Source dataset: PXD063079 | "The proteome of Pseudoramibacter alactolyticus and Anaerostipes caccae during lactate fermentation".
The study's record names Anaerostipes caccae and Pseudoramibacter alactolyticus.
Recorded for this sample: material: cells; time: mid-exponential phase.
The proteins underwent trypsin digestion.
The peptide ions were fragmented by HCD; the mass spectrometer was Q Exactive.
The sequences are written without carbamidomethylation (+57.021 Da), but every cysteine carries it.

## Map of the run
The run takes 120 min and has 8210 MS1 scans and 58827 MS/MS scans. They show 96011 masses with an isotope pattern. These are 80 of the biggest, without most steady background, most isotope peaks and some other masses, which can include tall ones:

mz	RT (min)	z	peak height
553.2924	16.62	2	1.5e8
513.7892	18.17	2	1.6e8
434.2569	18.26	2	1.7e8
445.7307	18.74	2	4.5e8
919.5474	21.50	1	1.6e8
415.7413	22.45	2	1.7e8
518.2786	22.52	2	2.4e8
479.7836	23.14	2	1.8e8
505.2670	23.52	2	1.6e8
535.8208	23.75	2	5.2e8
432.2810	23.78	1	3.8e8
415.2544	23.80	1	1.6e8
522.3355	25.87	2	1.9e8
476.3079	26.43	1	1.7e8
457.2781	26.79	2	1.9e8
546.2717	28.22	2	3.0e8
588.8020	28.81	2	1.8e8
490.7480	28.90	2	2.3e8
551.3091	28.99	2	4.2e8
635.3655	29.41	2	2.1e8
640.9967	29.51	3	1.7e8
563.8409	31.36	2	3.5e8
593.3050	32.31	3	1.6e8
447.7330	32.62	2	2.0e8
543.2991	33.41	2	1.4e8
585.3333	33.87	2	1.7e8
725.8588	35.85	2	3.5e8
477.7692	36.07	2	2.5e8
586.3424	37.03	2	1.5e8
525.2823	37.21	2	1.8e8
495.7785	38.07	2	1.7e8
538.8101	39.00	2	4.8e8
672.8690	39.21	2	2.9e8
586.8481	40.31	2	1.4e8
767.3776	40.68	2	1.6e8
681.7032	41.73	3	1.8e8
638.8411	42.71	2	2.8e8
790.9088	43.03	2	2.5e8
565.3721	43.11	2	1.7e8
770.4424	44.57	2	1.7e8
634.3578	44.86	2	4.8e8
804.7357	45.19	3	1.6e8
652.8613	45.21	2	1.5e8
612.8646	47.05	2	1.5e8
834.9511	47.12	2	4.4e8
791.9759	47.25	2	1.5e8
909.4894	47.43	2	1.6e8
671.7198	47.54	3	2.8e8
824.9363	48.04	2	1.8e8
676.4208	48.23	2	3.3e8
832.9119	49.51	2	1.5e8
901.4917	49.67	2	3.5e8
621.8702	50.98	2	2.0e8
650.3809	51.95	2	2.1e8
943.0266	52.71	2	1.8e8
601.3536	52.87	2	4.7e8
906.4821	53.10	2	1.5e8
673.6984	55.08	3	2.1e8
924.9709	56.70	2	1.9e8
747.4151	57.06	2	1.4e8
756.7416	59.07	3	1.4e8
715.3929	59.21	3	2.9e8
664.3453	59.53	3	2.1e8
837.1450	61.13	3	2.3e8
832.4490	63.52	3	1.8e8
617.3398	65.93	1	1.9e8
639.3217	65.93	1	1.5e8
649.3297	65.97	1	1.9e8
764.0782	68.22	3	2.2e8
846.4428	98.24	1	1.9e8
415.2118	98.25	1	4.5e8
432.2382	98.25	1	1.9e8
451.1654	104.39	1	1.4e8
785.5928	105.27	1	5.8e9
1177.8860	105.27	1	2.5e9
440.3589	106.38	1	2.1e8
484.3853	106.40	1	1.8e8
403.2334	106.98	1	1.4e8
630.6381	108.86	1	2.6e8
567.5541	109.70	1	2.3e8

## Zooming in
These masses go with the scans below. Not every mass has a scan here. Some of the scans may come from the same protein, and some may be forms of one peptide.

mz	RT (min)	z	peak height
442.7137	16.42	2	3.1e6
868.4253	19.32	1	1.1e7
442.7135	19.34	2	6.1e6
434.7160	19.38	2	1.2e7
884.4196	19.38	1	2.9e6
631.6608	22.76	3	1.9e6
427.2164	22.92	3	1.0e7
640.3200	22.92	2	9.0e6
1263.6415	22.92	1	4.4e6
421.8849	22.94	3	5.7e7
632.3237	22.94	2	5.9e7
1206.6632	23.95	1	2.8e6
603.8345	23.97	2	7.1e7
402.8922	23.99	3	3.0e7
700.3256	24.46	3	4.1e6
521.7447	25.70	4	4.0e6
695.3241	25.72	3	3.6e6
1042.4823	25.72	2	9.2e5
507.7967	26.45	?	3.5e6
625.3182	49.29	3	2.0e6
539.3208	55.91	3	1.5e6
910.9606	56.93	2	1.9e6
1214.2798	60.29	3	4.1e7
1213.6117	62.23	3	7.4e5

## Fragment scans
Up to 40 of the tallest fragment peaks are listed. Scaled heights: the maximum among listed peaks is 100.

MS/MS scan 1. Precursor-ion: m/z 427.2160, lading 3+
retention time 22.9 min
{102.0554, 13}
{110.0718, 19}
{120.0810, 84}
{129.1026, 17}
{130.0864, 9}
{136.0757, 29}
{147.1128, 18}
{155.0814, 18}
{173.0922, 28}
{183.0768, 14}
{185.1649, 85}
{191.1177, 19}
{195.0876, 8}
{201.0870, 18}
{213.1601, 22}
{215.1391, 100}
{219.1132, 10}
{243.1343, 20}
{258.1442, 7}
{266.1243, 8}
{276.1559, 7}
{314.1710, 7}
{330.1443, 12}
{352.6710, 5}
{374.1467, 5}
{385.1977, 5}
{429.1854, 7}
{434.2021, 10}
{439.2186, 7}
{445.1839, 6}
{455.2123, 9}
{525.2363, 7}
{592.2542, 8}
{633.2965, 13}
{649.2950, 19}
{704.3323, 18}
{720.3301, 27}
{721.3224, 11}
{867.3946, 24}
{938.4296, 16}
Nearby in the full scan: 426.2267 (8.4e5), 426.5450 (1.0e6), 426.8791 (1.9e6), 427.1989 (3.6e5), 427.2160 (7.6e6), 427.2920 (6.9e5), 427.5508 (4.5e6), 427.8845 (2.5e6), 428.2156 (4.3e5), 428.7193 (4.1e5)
Ion assignments: 147.1128 y1 +K, 276.1559 y2 +E, 439.2186 y3 +Y, 649.2950 y5 +GH(ox), 720.3301 y6 +A, 867.3946 y7 +F, 434.2021 y7 2+, 938.4296 y8 +A, 213.1601 b2 +VI, 129.1026 y1-H2O, 130.0864 y1-NH3, 258.1442 y2-H2O, 525.2363 y9-H2O 2+, 185.1649 a2, 173.0922 internal EA-CO, 183.0768 internal EA-H2O, 191.1177 internal AF-CO, 201.0870 internal EA, 215.1391 internal IE-CO, 219.1132 internal AF, 243.1343 internal IE, 314.1710 internal IEA, 374.1467 internal GH(ox)Y, 429.1854 internal FAGH(ox), 445.1839 internal AGH(ox)Y, 102.0554 immonium E, 110.0718 immonium H, 120.0810 immonium F, 136.0757 immonium Y
Interpretation: VIEAFAGH(ox)YEK
Assignment confidence: likely

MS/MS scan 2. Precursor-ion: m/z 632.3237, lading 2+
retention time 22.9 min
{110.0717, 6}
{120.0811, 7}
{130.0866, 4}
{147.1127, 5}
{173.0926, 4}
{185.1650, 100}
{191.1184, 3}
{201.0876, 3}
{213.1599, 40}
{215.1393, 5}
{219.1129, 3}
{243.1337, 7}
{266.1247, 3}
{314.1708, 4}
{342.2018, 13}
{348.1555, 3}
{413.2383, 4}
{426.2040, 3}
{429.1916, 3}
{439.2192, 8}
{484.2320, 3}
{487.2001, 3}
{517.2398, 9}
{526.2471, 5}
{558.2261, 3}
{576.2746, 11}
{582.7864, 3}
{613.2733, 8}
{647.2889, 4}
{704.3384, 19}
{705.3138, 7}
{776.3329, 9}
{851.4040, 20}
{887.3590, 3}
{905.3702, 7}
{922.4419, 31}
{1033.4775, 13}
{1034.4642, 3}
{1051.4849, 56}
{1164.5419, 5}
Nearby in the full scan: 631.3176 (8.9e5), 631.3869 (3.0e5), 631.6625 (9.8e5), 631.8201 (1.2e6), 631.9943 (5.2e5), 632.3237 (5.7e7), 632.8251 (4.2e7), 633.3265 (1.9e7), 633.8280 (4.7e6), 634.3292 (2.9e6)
Ion assignments: 147.1127 y1 +K, 439.2192 y3 +YE, 576.2746 y4 +H, 704.3384 y6 +AG, 851.4040 y7 +F, 426.2040 y7 2+, 922.4419 y8 +A, 1051.4849 y9 +E, 526.2471 y9 2+, 582.7864 y10 2+ +I, 213.1599 b2 +VI, 342.2018 b3 +E, 413.2383 b4 +A, 130.0866 y1-NH3, 1033.4775 y9-H2O, 1034.4642 y9-NH3, 517.2398 y9-H2O 2+, 185.1650 a2, 173.0926 internal EA-CO, 191.1184 internal AF-CO, 201.0876 internal EA, 215.1393 internal IE-CO, 219.1129 internal AF, 243.1337 internal IE, 266.1247 internal AGH, 314.1708 internal IEA, 348.1555 internal EAF, 110.0717 immonium H, 120.0811 immonium F
Interpretation: VIEAFAGHYEK
Assignment confidence: confident

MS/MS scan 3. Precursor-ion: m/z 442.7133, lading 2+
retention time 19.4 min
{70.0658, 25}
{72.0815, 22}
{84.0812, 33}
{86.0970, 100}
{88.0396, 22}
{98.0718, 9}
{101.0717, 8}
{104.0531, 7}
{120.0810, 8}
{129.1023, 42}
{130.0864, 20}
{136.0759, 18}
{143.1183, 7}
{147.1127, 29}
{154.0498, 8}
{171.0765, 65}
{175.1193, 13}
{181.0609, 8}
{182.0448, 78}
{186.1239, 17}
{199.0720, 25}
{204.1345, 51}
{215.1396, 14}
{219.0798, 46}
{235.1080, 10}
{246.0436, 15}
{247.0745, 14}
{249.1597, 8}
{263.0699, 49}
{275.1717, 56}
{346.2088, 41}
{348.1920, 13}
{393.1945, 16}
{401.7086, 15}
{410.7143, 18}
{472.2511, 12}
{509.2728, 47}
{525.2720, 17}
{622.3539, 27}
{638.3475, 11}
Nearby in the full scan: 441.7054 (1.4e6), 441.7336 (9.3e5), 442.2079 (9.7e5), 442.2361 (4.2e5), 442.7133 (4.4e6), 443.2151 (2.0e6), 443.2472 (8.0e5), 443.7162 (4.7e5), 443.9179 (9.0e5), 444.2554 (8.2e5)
Ion assignments: 147.1127 y1 +K, 204.1345 y2 +G, 275.1717 y3 +A, 346.2088 y4 +A, 509.2728 y5 +Y, 622.3539 y6 +I, 263.0699 b2 +DM(ox), 129.1023 y1-H2O, 130.0864 y1-NH3, 186.1239 y2-H2O, 199.0720 b2-CH4SO, 88.0396 a1, 410.7143 prec-CH4SO 2+, 235.1080 internal YA, 348.1920 internal IYA, 84.0812 immonium K-NH3, 86.0970 immonium L/I, 104.0531 immonium M, 136.0759 immonium Y
Interpretation: DM(ox)IYAAGK
Assignment confidence: confident

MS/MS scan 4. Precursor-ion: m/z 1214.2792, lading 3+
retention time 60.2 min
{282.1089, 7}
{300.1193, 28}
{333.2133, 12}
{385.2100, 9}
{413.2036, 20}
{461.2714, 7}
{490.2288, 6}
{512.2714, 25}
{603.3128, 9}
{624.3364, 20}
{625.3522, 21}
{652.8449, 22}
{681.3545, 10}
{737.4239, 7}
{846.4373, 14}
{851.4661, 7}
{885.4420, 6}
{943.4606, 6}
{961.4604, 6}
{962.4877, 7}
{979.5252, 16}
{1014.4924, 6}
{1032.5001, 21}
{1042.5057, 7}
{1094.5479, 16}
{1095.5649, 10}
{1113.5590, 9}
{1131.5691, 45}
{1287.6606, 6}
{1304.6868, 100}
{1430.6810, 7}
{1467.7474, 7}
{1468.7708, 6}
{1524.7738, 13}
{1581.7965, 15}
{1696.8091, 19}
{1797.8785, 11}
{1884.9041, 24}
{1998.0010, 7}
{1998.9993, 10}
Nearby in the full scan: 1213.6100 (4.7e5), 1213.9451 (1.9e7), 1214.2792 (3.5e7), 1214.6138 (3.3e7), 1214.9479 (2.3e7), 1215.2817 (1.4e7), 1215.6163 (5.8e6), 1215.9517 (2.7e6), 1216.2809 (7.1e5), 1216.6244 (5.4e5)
Ion assignments: 333.2133 y3 +SVK, 461.2714 y4 +Q, 624.3364 y5 +Y, 737.4239 y6 +I, 851.4661 y7 +N, 979.5252 y8 +Q, 1094.5479 y9 +D, 1304.6868 y11 +PL, 652.8449 y11 2+, 1467.7474 y12 +Y, 1524.7738 y13 +G, 1581.7965 y14 +G, 1696.8091 y15 +N(deam), 1797.8785 y16 +T, 1884.9041 y17 +S, 1998.0010 y18 +I, 490.2288 b4, 603.3128 b5 +L, 846.4373 b8 +SGV, 961.4604 b9 +D, 1032.5001 b10 +A, 1131.5691 b11 +V, 1430.6810 b14 +PSD, 962.4877 y8-NH3, 1287.6606 y11-NH3, 943.4606 b9-H2O, 1014.4924 b10-H2O, 1113.5590 b11-H2O, 282.1089 internal PSD-H2O, 300.1193 internal PSD, 385.2100 internal VDAV, 413.2036 internal PSDI, 512.2714 internal PSDIV, 625.3522 internal PSDIVI, 681.3545 internal PLDQNI, 1998.9993 y18 M+1
Interpretation: FVDQLSGVDAVPSDIVISTN(deam)GGYPLDQNIYQSVK isolated at M+1
Assignment confidence: probable

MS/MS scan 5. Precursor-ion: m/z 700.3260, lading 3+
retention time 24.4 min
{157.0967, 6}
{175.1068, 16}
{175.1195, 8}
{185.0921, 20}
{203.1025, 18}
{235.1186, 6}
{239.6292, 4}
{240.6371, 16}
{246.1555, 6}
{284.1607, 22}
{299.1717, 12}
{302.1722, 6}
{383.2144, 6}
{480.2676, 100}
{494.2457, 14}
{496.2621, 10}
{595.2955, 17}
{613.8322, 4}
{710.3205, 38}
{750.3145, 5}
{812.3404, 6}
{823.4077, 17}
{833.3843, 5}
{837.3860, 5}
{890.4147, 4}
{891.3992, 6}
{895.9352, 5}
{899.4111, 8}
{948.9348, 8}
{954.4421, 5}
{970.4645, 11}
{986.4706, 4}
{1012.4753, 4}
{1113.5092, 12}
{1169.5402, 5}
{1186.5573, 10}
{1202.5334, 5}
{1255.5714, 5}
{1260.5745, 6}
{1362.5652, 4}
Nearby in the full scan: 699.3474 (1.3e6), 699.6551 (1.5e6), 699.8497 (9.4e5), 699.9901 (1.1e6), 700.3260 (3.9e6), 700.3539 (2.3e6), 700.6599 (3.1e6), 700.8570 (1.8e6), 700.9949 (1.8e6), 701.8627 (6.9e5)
Ion assignments: none
Interpretation: unknown

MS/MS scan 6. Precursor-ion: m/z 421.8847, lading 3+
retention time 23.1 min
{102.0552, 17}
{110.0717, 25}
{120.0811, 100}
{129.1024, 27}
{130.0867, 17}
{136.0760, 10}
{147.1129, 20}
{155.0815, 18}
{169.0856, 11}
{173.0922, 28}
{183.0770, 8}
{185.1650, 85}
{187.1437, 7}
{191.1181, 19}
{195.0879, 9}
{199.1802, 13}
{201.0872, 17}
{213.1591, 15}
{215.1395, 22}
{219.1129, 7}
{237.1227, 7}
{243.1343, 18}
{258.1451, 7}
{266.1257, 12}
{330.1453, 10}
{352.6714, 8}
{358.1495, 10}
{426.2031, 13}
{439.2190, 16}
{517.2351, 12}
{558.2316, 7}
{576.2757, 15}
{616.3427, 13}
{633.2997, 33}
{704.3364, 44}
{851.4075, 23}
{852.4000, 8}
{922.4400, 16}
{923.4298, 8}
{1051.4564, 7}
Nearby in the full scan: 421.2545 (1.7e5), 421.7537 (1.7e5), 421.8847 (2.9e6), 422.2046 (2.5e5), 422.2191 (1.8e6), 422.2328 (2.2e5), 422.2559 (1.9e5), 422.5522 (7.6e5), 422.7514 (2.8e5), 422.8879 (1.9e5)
Same neutral mass as scan 2, in a different charge state and at about the same time. The peaks in common include scan 2's b2, y1, y3, y4, y6, y7, y7 2+ and y8.
Ion assignments: 147.1129 y1 +K, 439.2190 y3 +YE, 576.2757 y4 +H, 633.2997 y5 +G, 704.3364 y6 +A, 352.6714 y6 2+, 851.4075 y7 +F, 426.2031 y7 2+, 922.4400 y8 +A, 213.1591 b2 +VI, 129.1024 y1-H2O, 130.0867 y1-NH3, 258.1451 y2-H2O, 517.2351 y9-H2O 2+, 185.1650 a2, 173.0922 internal EA-CO, 183.0770 internal EA-H2O, 191.1181 internal AF-CO, 195.0879 internal GH, 201.0872 internal EA, 215.1395 internal IE-CO, 219.1129 internal AF, 243.1343 internal IE, 266.1257 internal AGH, 358.1495 internal GHY, 102.0552 immonium E, 110.0717 immonium H, 120.0811 immonium F, 136.0760 immonium Y
Interpretation: VIEAFAGHYEK
Assignment confidence: confident

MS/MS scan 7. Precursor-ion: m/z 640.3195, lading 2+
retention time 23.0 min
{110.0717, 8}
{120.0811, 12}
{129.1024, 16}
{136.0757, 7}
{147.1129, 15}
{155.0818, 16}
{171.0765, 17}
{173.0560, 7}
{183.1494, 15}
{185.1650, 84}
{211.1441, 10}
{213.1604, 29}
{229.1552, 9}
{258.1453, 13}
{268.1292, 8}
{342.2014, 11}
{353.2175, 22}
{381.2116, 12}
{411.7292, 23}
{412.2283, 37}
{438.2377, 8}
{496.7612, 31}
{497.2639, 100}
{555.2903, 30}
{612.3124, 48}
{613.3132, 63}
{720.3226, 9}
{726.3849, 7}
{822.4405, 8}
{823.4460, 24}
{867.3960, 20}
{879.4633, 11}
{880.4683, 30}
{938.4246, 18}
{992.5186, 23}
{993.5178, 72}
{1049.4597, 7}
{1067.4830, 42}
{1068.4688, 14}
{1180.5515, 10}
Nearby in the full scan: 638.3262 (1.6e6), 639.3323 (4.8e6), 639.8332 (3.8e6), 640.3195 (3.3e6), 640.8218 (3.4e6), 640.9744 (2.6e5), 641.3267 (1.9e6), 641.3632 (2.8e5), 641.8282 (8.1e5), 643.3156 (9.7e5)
Compared with scan 2, this peptide measures about 15.99 Da heavier. The peaks in common include that scan's b2, b3 and y1. Shifted by that mass: that scan's y6 to 720.3226, y7 to 867.3960, y8 to 938.4246, y9 to 1067.4830.
Ion assignments: 147.1129 y1 +K, 720.3226 y6, 867.3960 y7 +F, 938.4246 y8 +A, 1067.4830 y9 +E, 1180.5515 y10 +I, 213.1604 b2 +VI, 342.2014 b3 +E, 129.1024 y1-H2O, 258.1453 y2-H2O, 1049.4597 y9-H2O, 185.1650 a2, 110.0717 immonium H, 120.0811 immonium F, 136.0757 immonium Y
Interpretation: VIEAFAGH(ox)YEK
Assignment confidence: likely

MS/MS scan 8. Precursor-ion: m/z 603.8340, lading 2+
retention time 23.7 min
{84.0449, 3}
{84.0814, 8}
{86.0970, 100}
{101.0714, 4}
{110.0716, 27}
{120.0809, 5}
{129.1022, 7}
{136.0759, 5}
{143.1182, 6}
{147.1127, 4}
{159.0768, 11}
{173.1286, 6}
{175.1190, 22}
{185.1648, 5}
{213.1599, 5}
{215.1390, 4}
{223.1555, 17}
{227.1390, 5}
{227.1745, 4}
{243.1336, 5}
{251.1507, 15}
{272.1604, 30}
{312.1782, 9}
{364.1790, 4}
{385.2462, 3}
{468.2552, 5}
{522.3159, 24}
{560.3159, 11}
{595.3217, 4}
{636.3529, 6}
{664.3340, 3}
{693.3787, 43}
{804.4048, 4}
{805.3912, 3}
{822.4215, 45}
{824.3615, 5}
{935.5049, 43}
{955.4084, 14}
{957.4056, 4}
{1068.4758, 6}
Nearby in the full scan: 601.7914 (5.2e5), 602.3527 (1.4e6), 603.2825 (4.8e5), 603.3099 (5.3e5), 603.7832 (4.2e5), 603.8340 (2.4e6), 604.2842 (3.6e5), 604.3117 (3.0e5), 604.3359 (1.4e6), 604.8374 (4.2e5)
Ion assignments: 175.1190 y1 +R, 312.1782 y2 +H, 522.3159 y4 +PI, 636.3529 y5 +N, 693.3787 y6 +G, 822.4215 y7 +E, 935.5049 y8 +L, 468.2552 y8 2+, 159.0768 b2 +TG, 272.1604 b3 +I, 385.2462 b4 +L, 804.4048 y7-H2O, 805.3912 y7-NH3, 595.3217 prec-NH3 2+, 215.1390 internal LE-CO, 223.1555 internal IH-CO, 227.1745 internal IL, 243.1336 internal LE, 251.1507 internal IH, 84.0449 immonium E-H2O, 86.0970 immonium L/I, 110.0716 immonium H
Interpretation: TGILEGNPIHR
Assignment confidence: confident

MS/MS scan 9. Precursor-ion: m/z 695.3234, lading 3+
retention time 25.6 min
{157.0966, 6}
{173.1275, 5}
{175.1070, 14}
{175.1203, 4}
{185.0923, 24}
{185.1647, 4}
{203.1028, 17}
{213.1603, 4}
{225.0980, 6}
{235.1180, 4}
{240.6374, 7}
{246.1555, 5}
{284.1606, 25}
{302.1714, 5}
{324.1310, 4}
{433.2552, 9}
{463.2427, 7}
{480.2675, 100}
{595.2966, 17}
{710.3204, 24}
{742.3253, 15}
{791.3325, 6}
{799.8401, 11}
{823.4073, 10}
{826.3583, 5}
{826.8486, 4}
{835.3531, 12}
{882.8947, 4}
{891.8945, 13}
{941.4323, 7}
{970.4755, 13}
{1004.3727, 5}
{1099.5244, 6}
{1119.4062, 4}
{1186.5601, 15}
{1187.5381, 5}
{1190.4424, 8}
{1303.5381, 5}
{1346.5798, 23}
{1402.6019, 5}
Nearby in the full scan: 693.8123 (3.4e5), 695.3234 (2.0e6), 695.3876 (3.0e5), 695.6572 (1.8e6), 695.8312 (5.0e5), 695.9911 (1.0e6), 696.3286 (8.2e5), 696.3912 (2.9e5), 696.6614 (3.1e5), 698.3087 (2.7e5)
Ion assignments: 175.1203 y1 +R, 246.1555 y2 +A, 480.2675 y4 +PH, 240.6374 y4 2+, 595.2966 y5 +D, 710.3204 y6 +D, 823.4073 y7 +I, 970.4755 y8 +F, 1099.5244 y9 +E, 1186.5601 y10 +S, 1346.5798 y11 +C, 742.3253 y12 2+ +H, 799.8401 y13 2+ +N(deam), 835.3531 y14 2+ +A, 891.8945 y15 2+ +L, 941.4323 y16 2+ +V, 203.1028 b2 +TT, 302.1714 b3 +V, 463.2427 y4-NH3, 791.3325 y13-NH3 2+, 826.3583 y14-H2O 2+, 826.8486 y14-NH3 2+, 882.8947 y15-H2O 2+, 185.0923 b2-H2O, 284.1606 b3-H2O, 175.1070 a2, 185.1647 internal VL-CO, 213.1603 internal VL, 235.1180 internal PH, 324.1310 internal AN(deam)H
Interpretation: TTVLAN(deam)HCSEFIDDPHAR
Assignment confidence: confident

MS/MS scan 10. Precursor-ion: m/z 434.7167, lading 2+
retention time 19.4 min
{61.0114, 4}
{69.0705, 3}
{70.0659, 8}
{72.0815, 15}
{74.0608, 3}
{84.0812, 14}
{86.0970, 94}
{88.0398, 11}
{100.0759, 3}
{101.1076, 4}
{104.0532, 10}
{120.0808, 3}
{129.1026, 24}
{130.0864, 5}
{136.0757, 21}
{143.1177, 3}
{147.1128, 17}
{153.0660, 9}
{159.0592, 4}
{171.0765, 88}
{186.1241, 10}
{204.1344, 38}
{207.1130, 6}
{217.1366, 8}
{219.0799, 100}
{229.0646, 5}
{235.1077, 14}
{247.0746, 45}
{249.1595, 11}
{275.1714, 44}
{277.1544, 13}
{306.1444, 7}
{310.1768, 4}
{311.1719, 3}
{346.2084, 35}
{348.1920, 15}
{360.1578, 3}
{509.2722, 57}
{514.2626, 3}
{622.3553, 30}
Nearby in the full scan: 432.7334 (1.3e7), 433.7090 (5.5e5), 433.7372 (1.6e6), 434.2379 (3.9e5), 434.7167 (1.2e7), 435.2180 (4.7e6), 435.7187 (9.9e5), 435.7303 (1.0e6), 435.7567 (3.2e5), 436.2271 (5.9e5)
Compared with scan 3, this peptide measures about 15.99 Da lighter. Shared peaks include scan 3's y1, y2, y3, y4, y5 and y6. Shifted by that mass: scan 3's b2 to 247.0746.
Ion assignments: 147.1128 y1 +K, 204.1344 y2 +G, 275.1714 y3 +A, 346.2084 y4 +A, 509.2722 y5 +Y, 622.3553 y6 +I, 247.0746 b2 +DM, 360.1578 b3 +I, 129.1026 y1-H2O, 130.0864 y1-NH3, 186.1241 y2-H2O, 229.0646 b2-H2O, 88.0398 a1, 219.0799 a2, 207.1130 internal YA-CO, 235.1077 internal YA, 249.1595 internal IY-CO, 277.1544 internal IY, 306.1444 internal YAA, 348.1920 internal IYA, 84.0812 immonium K-NH3, 86.0970 immonium L/I, 101.1076 immonium K, 104.0532 immonium M, 136.0757 immonium Y
Interpretation: DMIYAAGK
Assignment confidence: confident

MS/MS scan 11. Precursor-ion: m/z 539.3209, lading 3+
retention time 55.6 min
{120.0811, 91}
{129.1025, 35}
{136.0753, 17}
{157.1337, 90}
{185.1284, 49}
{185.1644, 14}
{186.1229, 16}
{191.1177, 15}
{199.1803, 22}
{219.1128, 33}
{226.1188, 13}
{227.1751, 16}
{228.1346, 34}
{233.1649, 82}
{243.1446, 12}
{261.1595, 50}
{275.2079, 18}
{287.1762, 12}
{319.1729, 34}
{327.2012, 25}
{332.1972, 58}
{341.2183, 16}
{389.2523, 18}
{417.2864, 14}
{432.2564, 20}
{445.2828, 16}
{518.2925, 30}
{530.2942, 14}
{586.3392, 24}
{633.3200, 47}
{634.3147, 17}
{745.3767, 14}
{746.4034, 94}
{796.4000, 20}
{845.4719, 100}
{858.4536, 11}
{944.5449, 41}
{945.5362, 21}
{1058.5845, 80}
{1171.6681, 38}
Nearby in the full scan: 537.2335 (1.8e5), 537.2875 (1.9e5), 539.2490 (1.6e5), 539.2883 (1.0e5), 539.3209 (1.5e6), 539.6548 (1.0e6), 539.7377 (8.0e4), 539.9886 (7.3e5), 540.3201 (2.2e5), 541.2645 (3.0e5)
Ion assignments: 275.2079 y2 +KK, 389.2523 y3 +N, 518.2925 y4 +E, 633.3200 y5 +D, 746.4034 y6 +L, 845.4719 y7 +V, 944.5449 y8 +V, 1058.5845 y9 +N, 1171.6681 y10 +I, 586.3392 y10 2+, 185.1284 b2 +LA, 332.1972 b3 +F, 445.2828 b4 +I, 129.1025 y1-H2O, 157.1337 a2, 417.2864 a4, 191.1177 internal AF-CO, 199.1803 internal II-CO, 219.1128 internal AF, 227.1751 internal II, 228.1346 internal IN, 233.1649 internal FI-CO, 243.1446 internal NK, 261.1595 internal FI, 327.2012 internal INV, 341.2183 internal IIN, 120.0811 immonium F
Interpretation: LAFIINVVLDENKK
Assignment confidence: confident

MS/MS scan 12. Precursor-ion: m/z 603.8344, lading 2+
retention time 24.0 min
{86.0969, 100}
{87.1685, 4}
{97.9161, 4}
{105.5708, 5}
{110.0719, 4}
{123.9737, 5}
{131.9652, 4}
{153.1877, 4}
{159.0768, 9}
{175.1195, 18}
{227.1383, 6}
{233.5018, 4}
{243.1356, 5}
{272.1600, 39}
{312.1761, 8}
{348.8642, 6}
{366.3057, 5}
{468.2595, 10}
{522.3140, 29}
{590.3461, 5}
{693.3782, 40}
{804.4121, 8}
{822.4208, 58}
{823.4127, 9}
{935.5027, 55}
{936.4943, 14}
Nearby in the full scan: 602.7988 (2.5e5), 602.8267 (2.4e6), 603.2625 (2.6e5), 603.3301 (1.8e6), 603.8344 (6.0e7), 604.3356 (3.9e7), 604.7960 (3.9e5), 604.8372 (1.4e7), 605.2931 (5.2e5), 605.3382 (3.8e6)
The same precursor as scan 8 and at about the same time. Shared peaks include that scan's b3, y1, y2, y4, y6, y7, y8 and y8 2+.
Ion assignments: 175.1195 y1 +R, 312.1761 y2 +H, 522.3140 y4 +PI, 693.3782 y6 +GN, 822.4208 y7 +E, 935.5027 y8 +L, 468.2595 y8 2+, 159.0768 b2 +TG, 272.1600 b3 +I, 804.4121 y7-H2O, 243.1356 internal LE, 86.0969 immonium L/I, 110.0719 immonium H
Interpretation: TGILEGNPIHR
Assignment confidence: confident

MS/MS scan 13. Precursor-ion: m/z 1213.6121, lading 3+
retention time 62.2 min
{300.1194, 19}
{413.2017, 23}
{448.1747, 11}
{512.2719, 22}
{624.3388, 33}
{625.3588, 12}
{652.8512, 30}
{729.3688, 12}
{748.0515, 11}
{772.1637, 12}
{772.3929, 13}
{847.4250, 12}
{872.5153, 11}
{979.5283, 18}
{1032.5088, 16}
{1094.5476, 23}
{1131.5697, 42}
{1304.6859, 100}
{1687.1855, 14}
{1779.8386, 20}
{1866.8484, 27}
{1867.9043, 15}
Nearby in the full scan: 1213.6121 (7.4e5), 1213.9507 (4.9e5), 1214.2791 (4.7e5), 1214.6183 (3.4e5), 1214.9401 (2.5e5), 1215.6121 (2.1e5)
Ion assignments: 624.3388 y5, 979.5283 y8 +QNI, 1094.5476 y9 +D, 1304.6859 y11 +PL, 652.8512 y11 2+, 1032.5088 b10, 1131.5697 b11 +V, 1779.8386 y16-NH3, 729.3688 b7-H2O, 300.1194 internal PSD, 512.2719 internal PSDIV, 625.3588 internal PSDIVI
Interpretation: FVDQLSGVDAVPSDIVISTNGGYPLDQNIYQSVK
Assignment confidence: possible

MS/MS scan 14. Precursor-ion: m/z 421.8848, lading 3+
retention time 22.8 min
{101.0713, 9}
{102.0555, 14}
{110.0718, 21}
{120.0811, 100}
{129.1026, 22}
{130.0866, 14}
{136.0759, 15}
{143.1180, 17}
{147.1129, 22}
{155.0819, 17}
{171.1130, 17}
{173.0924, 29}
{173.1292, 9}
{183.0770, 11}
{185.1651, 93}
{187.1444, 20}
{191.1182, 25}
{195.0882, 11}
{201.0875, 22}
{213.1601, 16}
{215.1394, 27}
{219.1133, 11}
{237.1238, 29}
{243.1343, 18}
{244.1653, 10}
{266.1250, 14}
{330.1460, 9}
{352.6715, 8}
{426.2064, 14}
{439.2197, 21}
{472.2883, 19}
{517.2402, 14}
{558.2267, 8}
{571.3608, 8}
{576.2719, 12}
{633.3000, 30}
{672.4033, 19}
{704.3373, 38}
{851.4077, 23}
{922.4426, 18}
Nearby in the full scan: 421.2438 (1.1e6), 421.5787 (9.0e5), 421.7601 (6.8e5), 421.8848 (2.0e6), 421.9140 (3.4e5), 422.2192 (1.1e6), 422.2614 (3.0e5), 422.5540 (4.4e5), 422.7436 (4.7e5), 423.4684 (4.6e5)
Same neutral mass as scan 2, at another charge and at about the same time. Recurring here: scan 2's b2, y1, y3, y6, y7, y7 2+ and y8.
Ion assignments: 147.1129 y1 +K, 439.2197 y3 +YE, 633.3000 y5 +GH, 704.3373 y6 +A, 352.6715 y6 2+, 851.4077 y7 +F, 426.2064 y7 2+, 922.4426 y8 +A, 213.1601 b2 +VI, 129.1026 y1-H2O, 130.0866 y1-NH3, 517.2402 y9-H2O 2+, 185.1651 a2, 173.0924 internal EA-CO, 183.0770 internal EA-H2O, 191.1182 internal AF-CO, 195.0882 internal GH, 201.0875 internal EA, 215.1394 internal IE-CO, 219.1133 internal AF, 243.1343 internal IE, 266.1250 internal AGH, 102.0555 immonium E, 110.0718 immonium H, 120.0811 immonium F, 136.0759 immonium Y
Interpretation: VIEAFAGHYEK
Assignment confidence: confident

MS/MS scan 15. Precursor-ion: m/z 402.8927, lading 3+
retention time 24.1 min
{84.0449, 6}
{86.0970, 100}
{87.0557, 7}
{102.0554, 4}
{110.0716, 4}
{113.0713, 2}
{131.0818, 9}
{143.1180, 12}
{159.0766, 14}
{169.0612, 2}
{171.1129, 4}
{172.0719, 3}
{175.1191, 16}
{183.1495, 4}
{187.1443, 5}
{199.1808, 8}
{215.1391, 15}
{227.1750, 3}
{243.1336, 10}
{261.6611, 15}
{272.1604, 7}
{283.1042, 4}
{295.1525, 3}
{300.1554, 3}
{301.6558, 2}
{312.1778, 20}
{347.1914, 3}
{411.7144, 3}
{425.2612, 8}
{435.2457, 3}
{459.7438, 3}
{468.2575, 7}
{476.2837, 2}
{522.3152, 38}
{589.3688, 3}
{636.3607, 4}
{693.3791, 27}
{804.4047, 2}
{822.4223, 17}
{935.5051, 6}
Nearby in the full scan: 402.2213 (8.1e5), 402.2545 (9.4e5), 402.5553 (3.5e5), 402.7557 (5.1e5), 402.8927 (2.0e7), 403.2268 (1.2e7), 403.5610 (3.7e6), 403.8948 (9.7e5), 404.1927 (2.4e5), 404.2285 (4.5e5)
Same neutral mass as scan 12, in a different charge state and at about the same time. Recurring here: scan 12's b3, y1, y2, y4, y6, y7, y8 and y8 2+.
Ion assignments: 175.1191 y1 +R, 312.1778 y2 +H, 425.2612 y3 +I, 522.3152 y4 +P, 261.6611 y4 2+, 636.3607 y5 +N, 693.3791 y6 +G, 347.1914 y6 2+, 822.4223 y7 +E, 411.7144 y7 2+, 935.5051 y8 +L, 468.2575 y8 2+, 159.0766 b2 +TG, 272.1604 b3 +I, 295.1525 y2-NH3, 804.4047 y7-H2O, 459.7438 y8-NH3 2+, 131.0818 a2, 143.1180 internal GI-CO, 171.1129 internal GI, 172.0719 internal GN, 199.1808 internal IL-CO, 215.1391 internal LE-CO, 227.1750 internal IL, 243.1336 internal LE, 300.1554 internal LEG, 84.0449 immonium E-H2O, 86.0970 immonium L/I, 87.0557 immonium N, 102.0554 immonium E, 110.0716 immonium H
Interpretation: TGILEGNPIHR
Assignment confidence: confident

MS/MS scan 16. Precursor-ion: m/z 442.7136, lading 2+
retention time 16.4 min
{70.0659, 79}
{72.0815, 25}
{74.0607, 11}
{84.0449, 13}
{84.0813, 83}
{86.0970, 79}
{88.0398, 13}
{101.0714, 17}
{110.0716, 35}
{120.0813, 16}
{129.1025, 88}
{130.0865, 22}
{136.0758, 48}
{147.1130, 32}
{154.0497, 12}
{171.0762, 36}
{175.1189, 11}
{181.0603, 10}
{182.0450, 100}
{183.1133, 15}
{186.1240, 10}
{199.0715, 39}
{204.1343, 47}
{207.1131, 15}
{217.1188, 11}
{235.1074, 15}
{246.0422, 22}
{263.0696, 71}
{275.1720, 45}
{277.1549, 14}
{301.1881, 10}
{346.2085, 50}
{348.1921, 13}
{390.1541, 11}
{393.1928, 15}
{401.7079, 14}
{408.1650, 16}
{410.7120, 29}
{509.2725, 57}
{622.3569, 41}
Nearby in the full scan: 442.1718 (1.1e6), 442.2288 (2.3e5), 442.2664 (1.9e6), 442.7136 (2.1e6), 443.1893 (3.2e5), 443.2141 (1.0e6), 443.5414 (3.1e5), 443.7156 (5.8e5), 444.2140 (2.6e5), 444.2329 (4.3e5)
The same precursor as scan 3, but 3 min earlier. The peaks in common include that scan's b2, y1, y2, y3, y4, y5 and y6.
Ion assignments: 147.1130 y1 +K, 204.1343 y2 +G, 275.1720 y3 +A, 346.2085 y4 +A, 509.2725 y5 +Y, 622.3569 y6 +I, 263.0696 b2 +DM(ox), 129.1025 y1-H2O, 130.0865 y1-NH3, 186.1240 y2-H2O, 199.0715 b2-CH4SO, 88.0398 a1, 410.7120 prec-CH4SO 2+, 348.1921 internal IYA, 84.0813 immonium K-NH3, 86.0970 immonium L/I, 136.0758 immonium Y
Interpretation: DM(ox)IYAAGK
Assignment confidence: confident

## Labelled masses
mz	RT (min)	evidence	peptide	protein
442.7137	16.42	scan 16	DM(ox)IYAAGK	Uncharacterized protein (B0MCQ2)
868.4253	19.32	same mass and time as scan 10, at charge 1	DMIYAAGK	Uncharacterized protein (B0MCQ2)
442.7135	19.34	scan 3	DM(ox)IYAAGK	Uncharacterized protein (B0MCQ2)
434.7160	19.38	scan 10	DMIYAAGK	Uncharacterized protein (B0MCQ2)
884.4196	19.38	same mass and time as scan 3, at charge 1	DM(ox)IYAAGK	Uncharacterized protein (B0MCQ2)
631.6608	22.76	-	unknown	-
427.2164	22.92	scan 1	VIEAFAGH(ox)YEK (uncertain)	Uncharacterized protein (B0MCQ2), if the peptide is right
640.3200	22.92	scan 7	VIEAFAGH(ox)YEK (uncertain)	Uncharacterized protein (B0MCQ2), if the peptide is right
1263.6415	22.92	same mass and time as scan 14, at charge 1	VIEAFAGHYEK	Uncharacterized protein (B0MCQ2)
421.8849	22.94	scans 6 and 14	VIEAFAGHYEK	Uncharacterized protein (B0MCQ2)
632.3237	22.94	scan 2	VIEAFAGHYEK	Uncharacterized protein (B0MCQ2)
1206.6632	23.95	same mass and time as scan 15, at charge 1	TGILEGNPIHR	Uncharacterized protein (B0MCQ2)
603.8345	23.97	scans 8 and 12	TGILEGNPIHR	Uncharacterized protein (B0MCQ2)
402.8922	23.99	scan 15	TGILEGNPIHR	Uncharacterized protein (B0MCQ2)
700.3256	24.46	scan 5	unknown	-
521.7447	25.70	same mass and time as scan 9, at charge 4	TTVLAN(deam)HCSEFIDDPHAR	Uncharacterized protein (B0MCQ2)
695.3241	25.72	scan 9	TTVLAN(deam)HCSEFIDDPHAR	Uncharacterized protein (B0MCQ2)
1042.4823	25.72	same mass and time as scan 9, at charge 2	TTVLAN(deam)HCSEFIDDPHAR	Uncharacterized protein (B0MCQ2)
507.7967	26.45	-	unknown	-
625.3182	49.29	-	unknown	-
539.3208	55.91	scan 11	LAFIINVVLDENKK	Uncharacterized protein (B0MCQ2)
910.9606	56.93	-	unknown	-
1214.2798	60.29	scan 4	FVDQLSGVDAVPSDIVISTN(deam)GGYPLDQNIYQSVK isolated at M+1	Uncharacterized protein (B0MCQ2)
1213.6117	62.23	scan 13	FVDQLSGVDAVPSDIVISTNGGYPLDQNIYQSVK (uncertain)	Uncharacterized protein (B0MCQ2), if the peptide is right

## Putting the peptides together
- Scans 2, 3, 4, 6, 8, 9, 10, 11, 12, 14, 15 and 16: 6 peptides of Uncharacterized protein (ANACAC_01344, B0MCQ2, Anaerostipes caccae). These scans cover residues 196-232, 235-259 and 267-300 of its 429 residues. Scans 1, 7 and 13 may belong here too.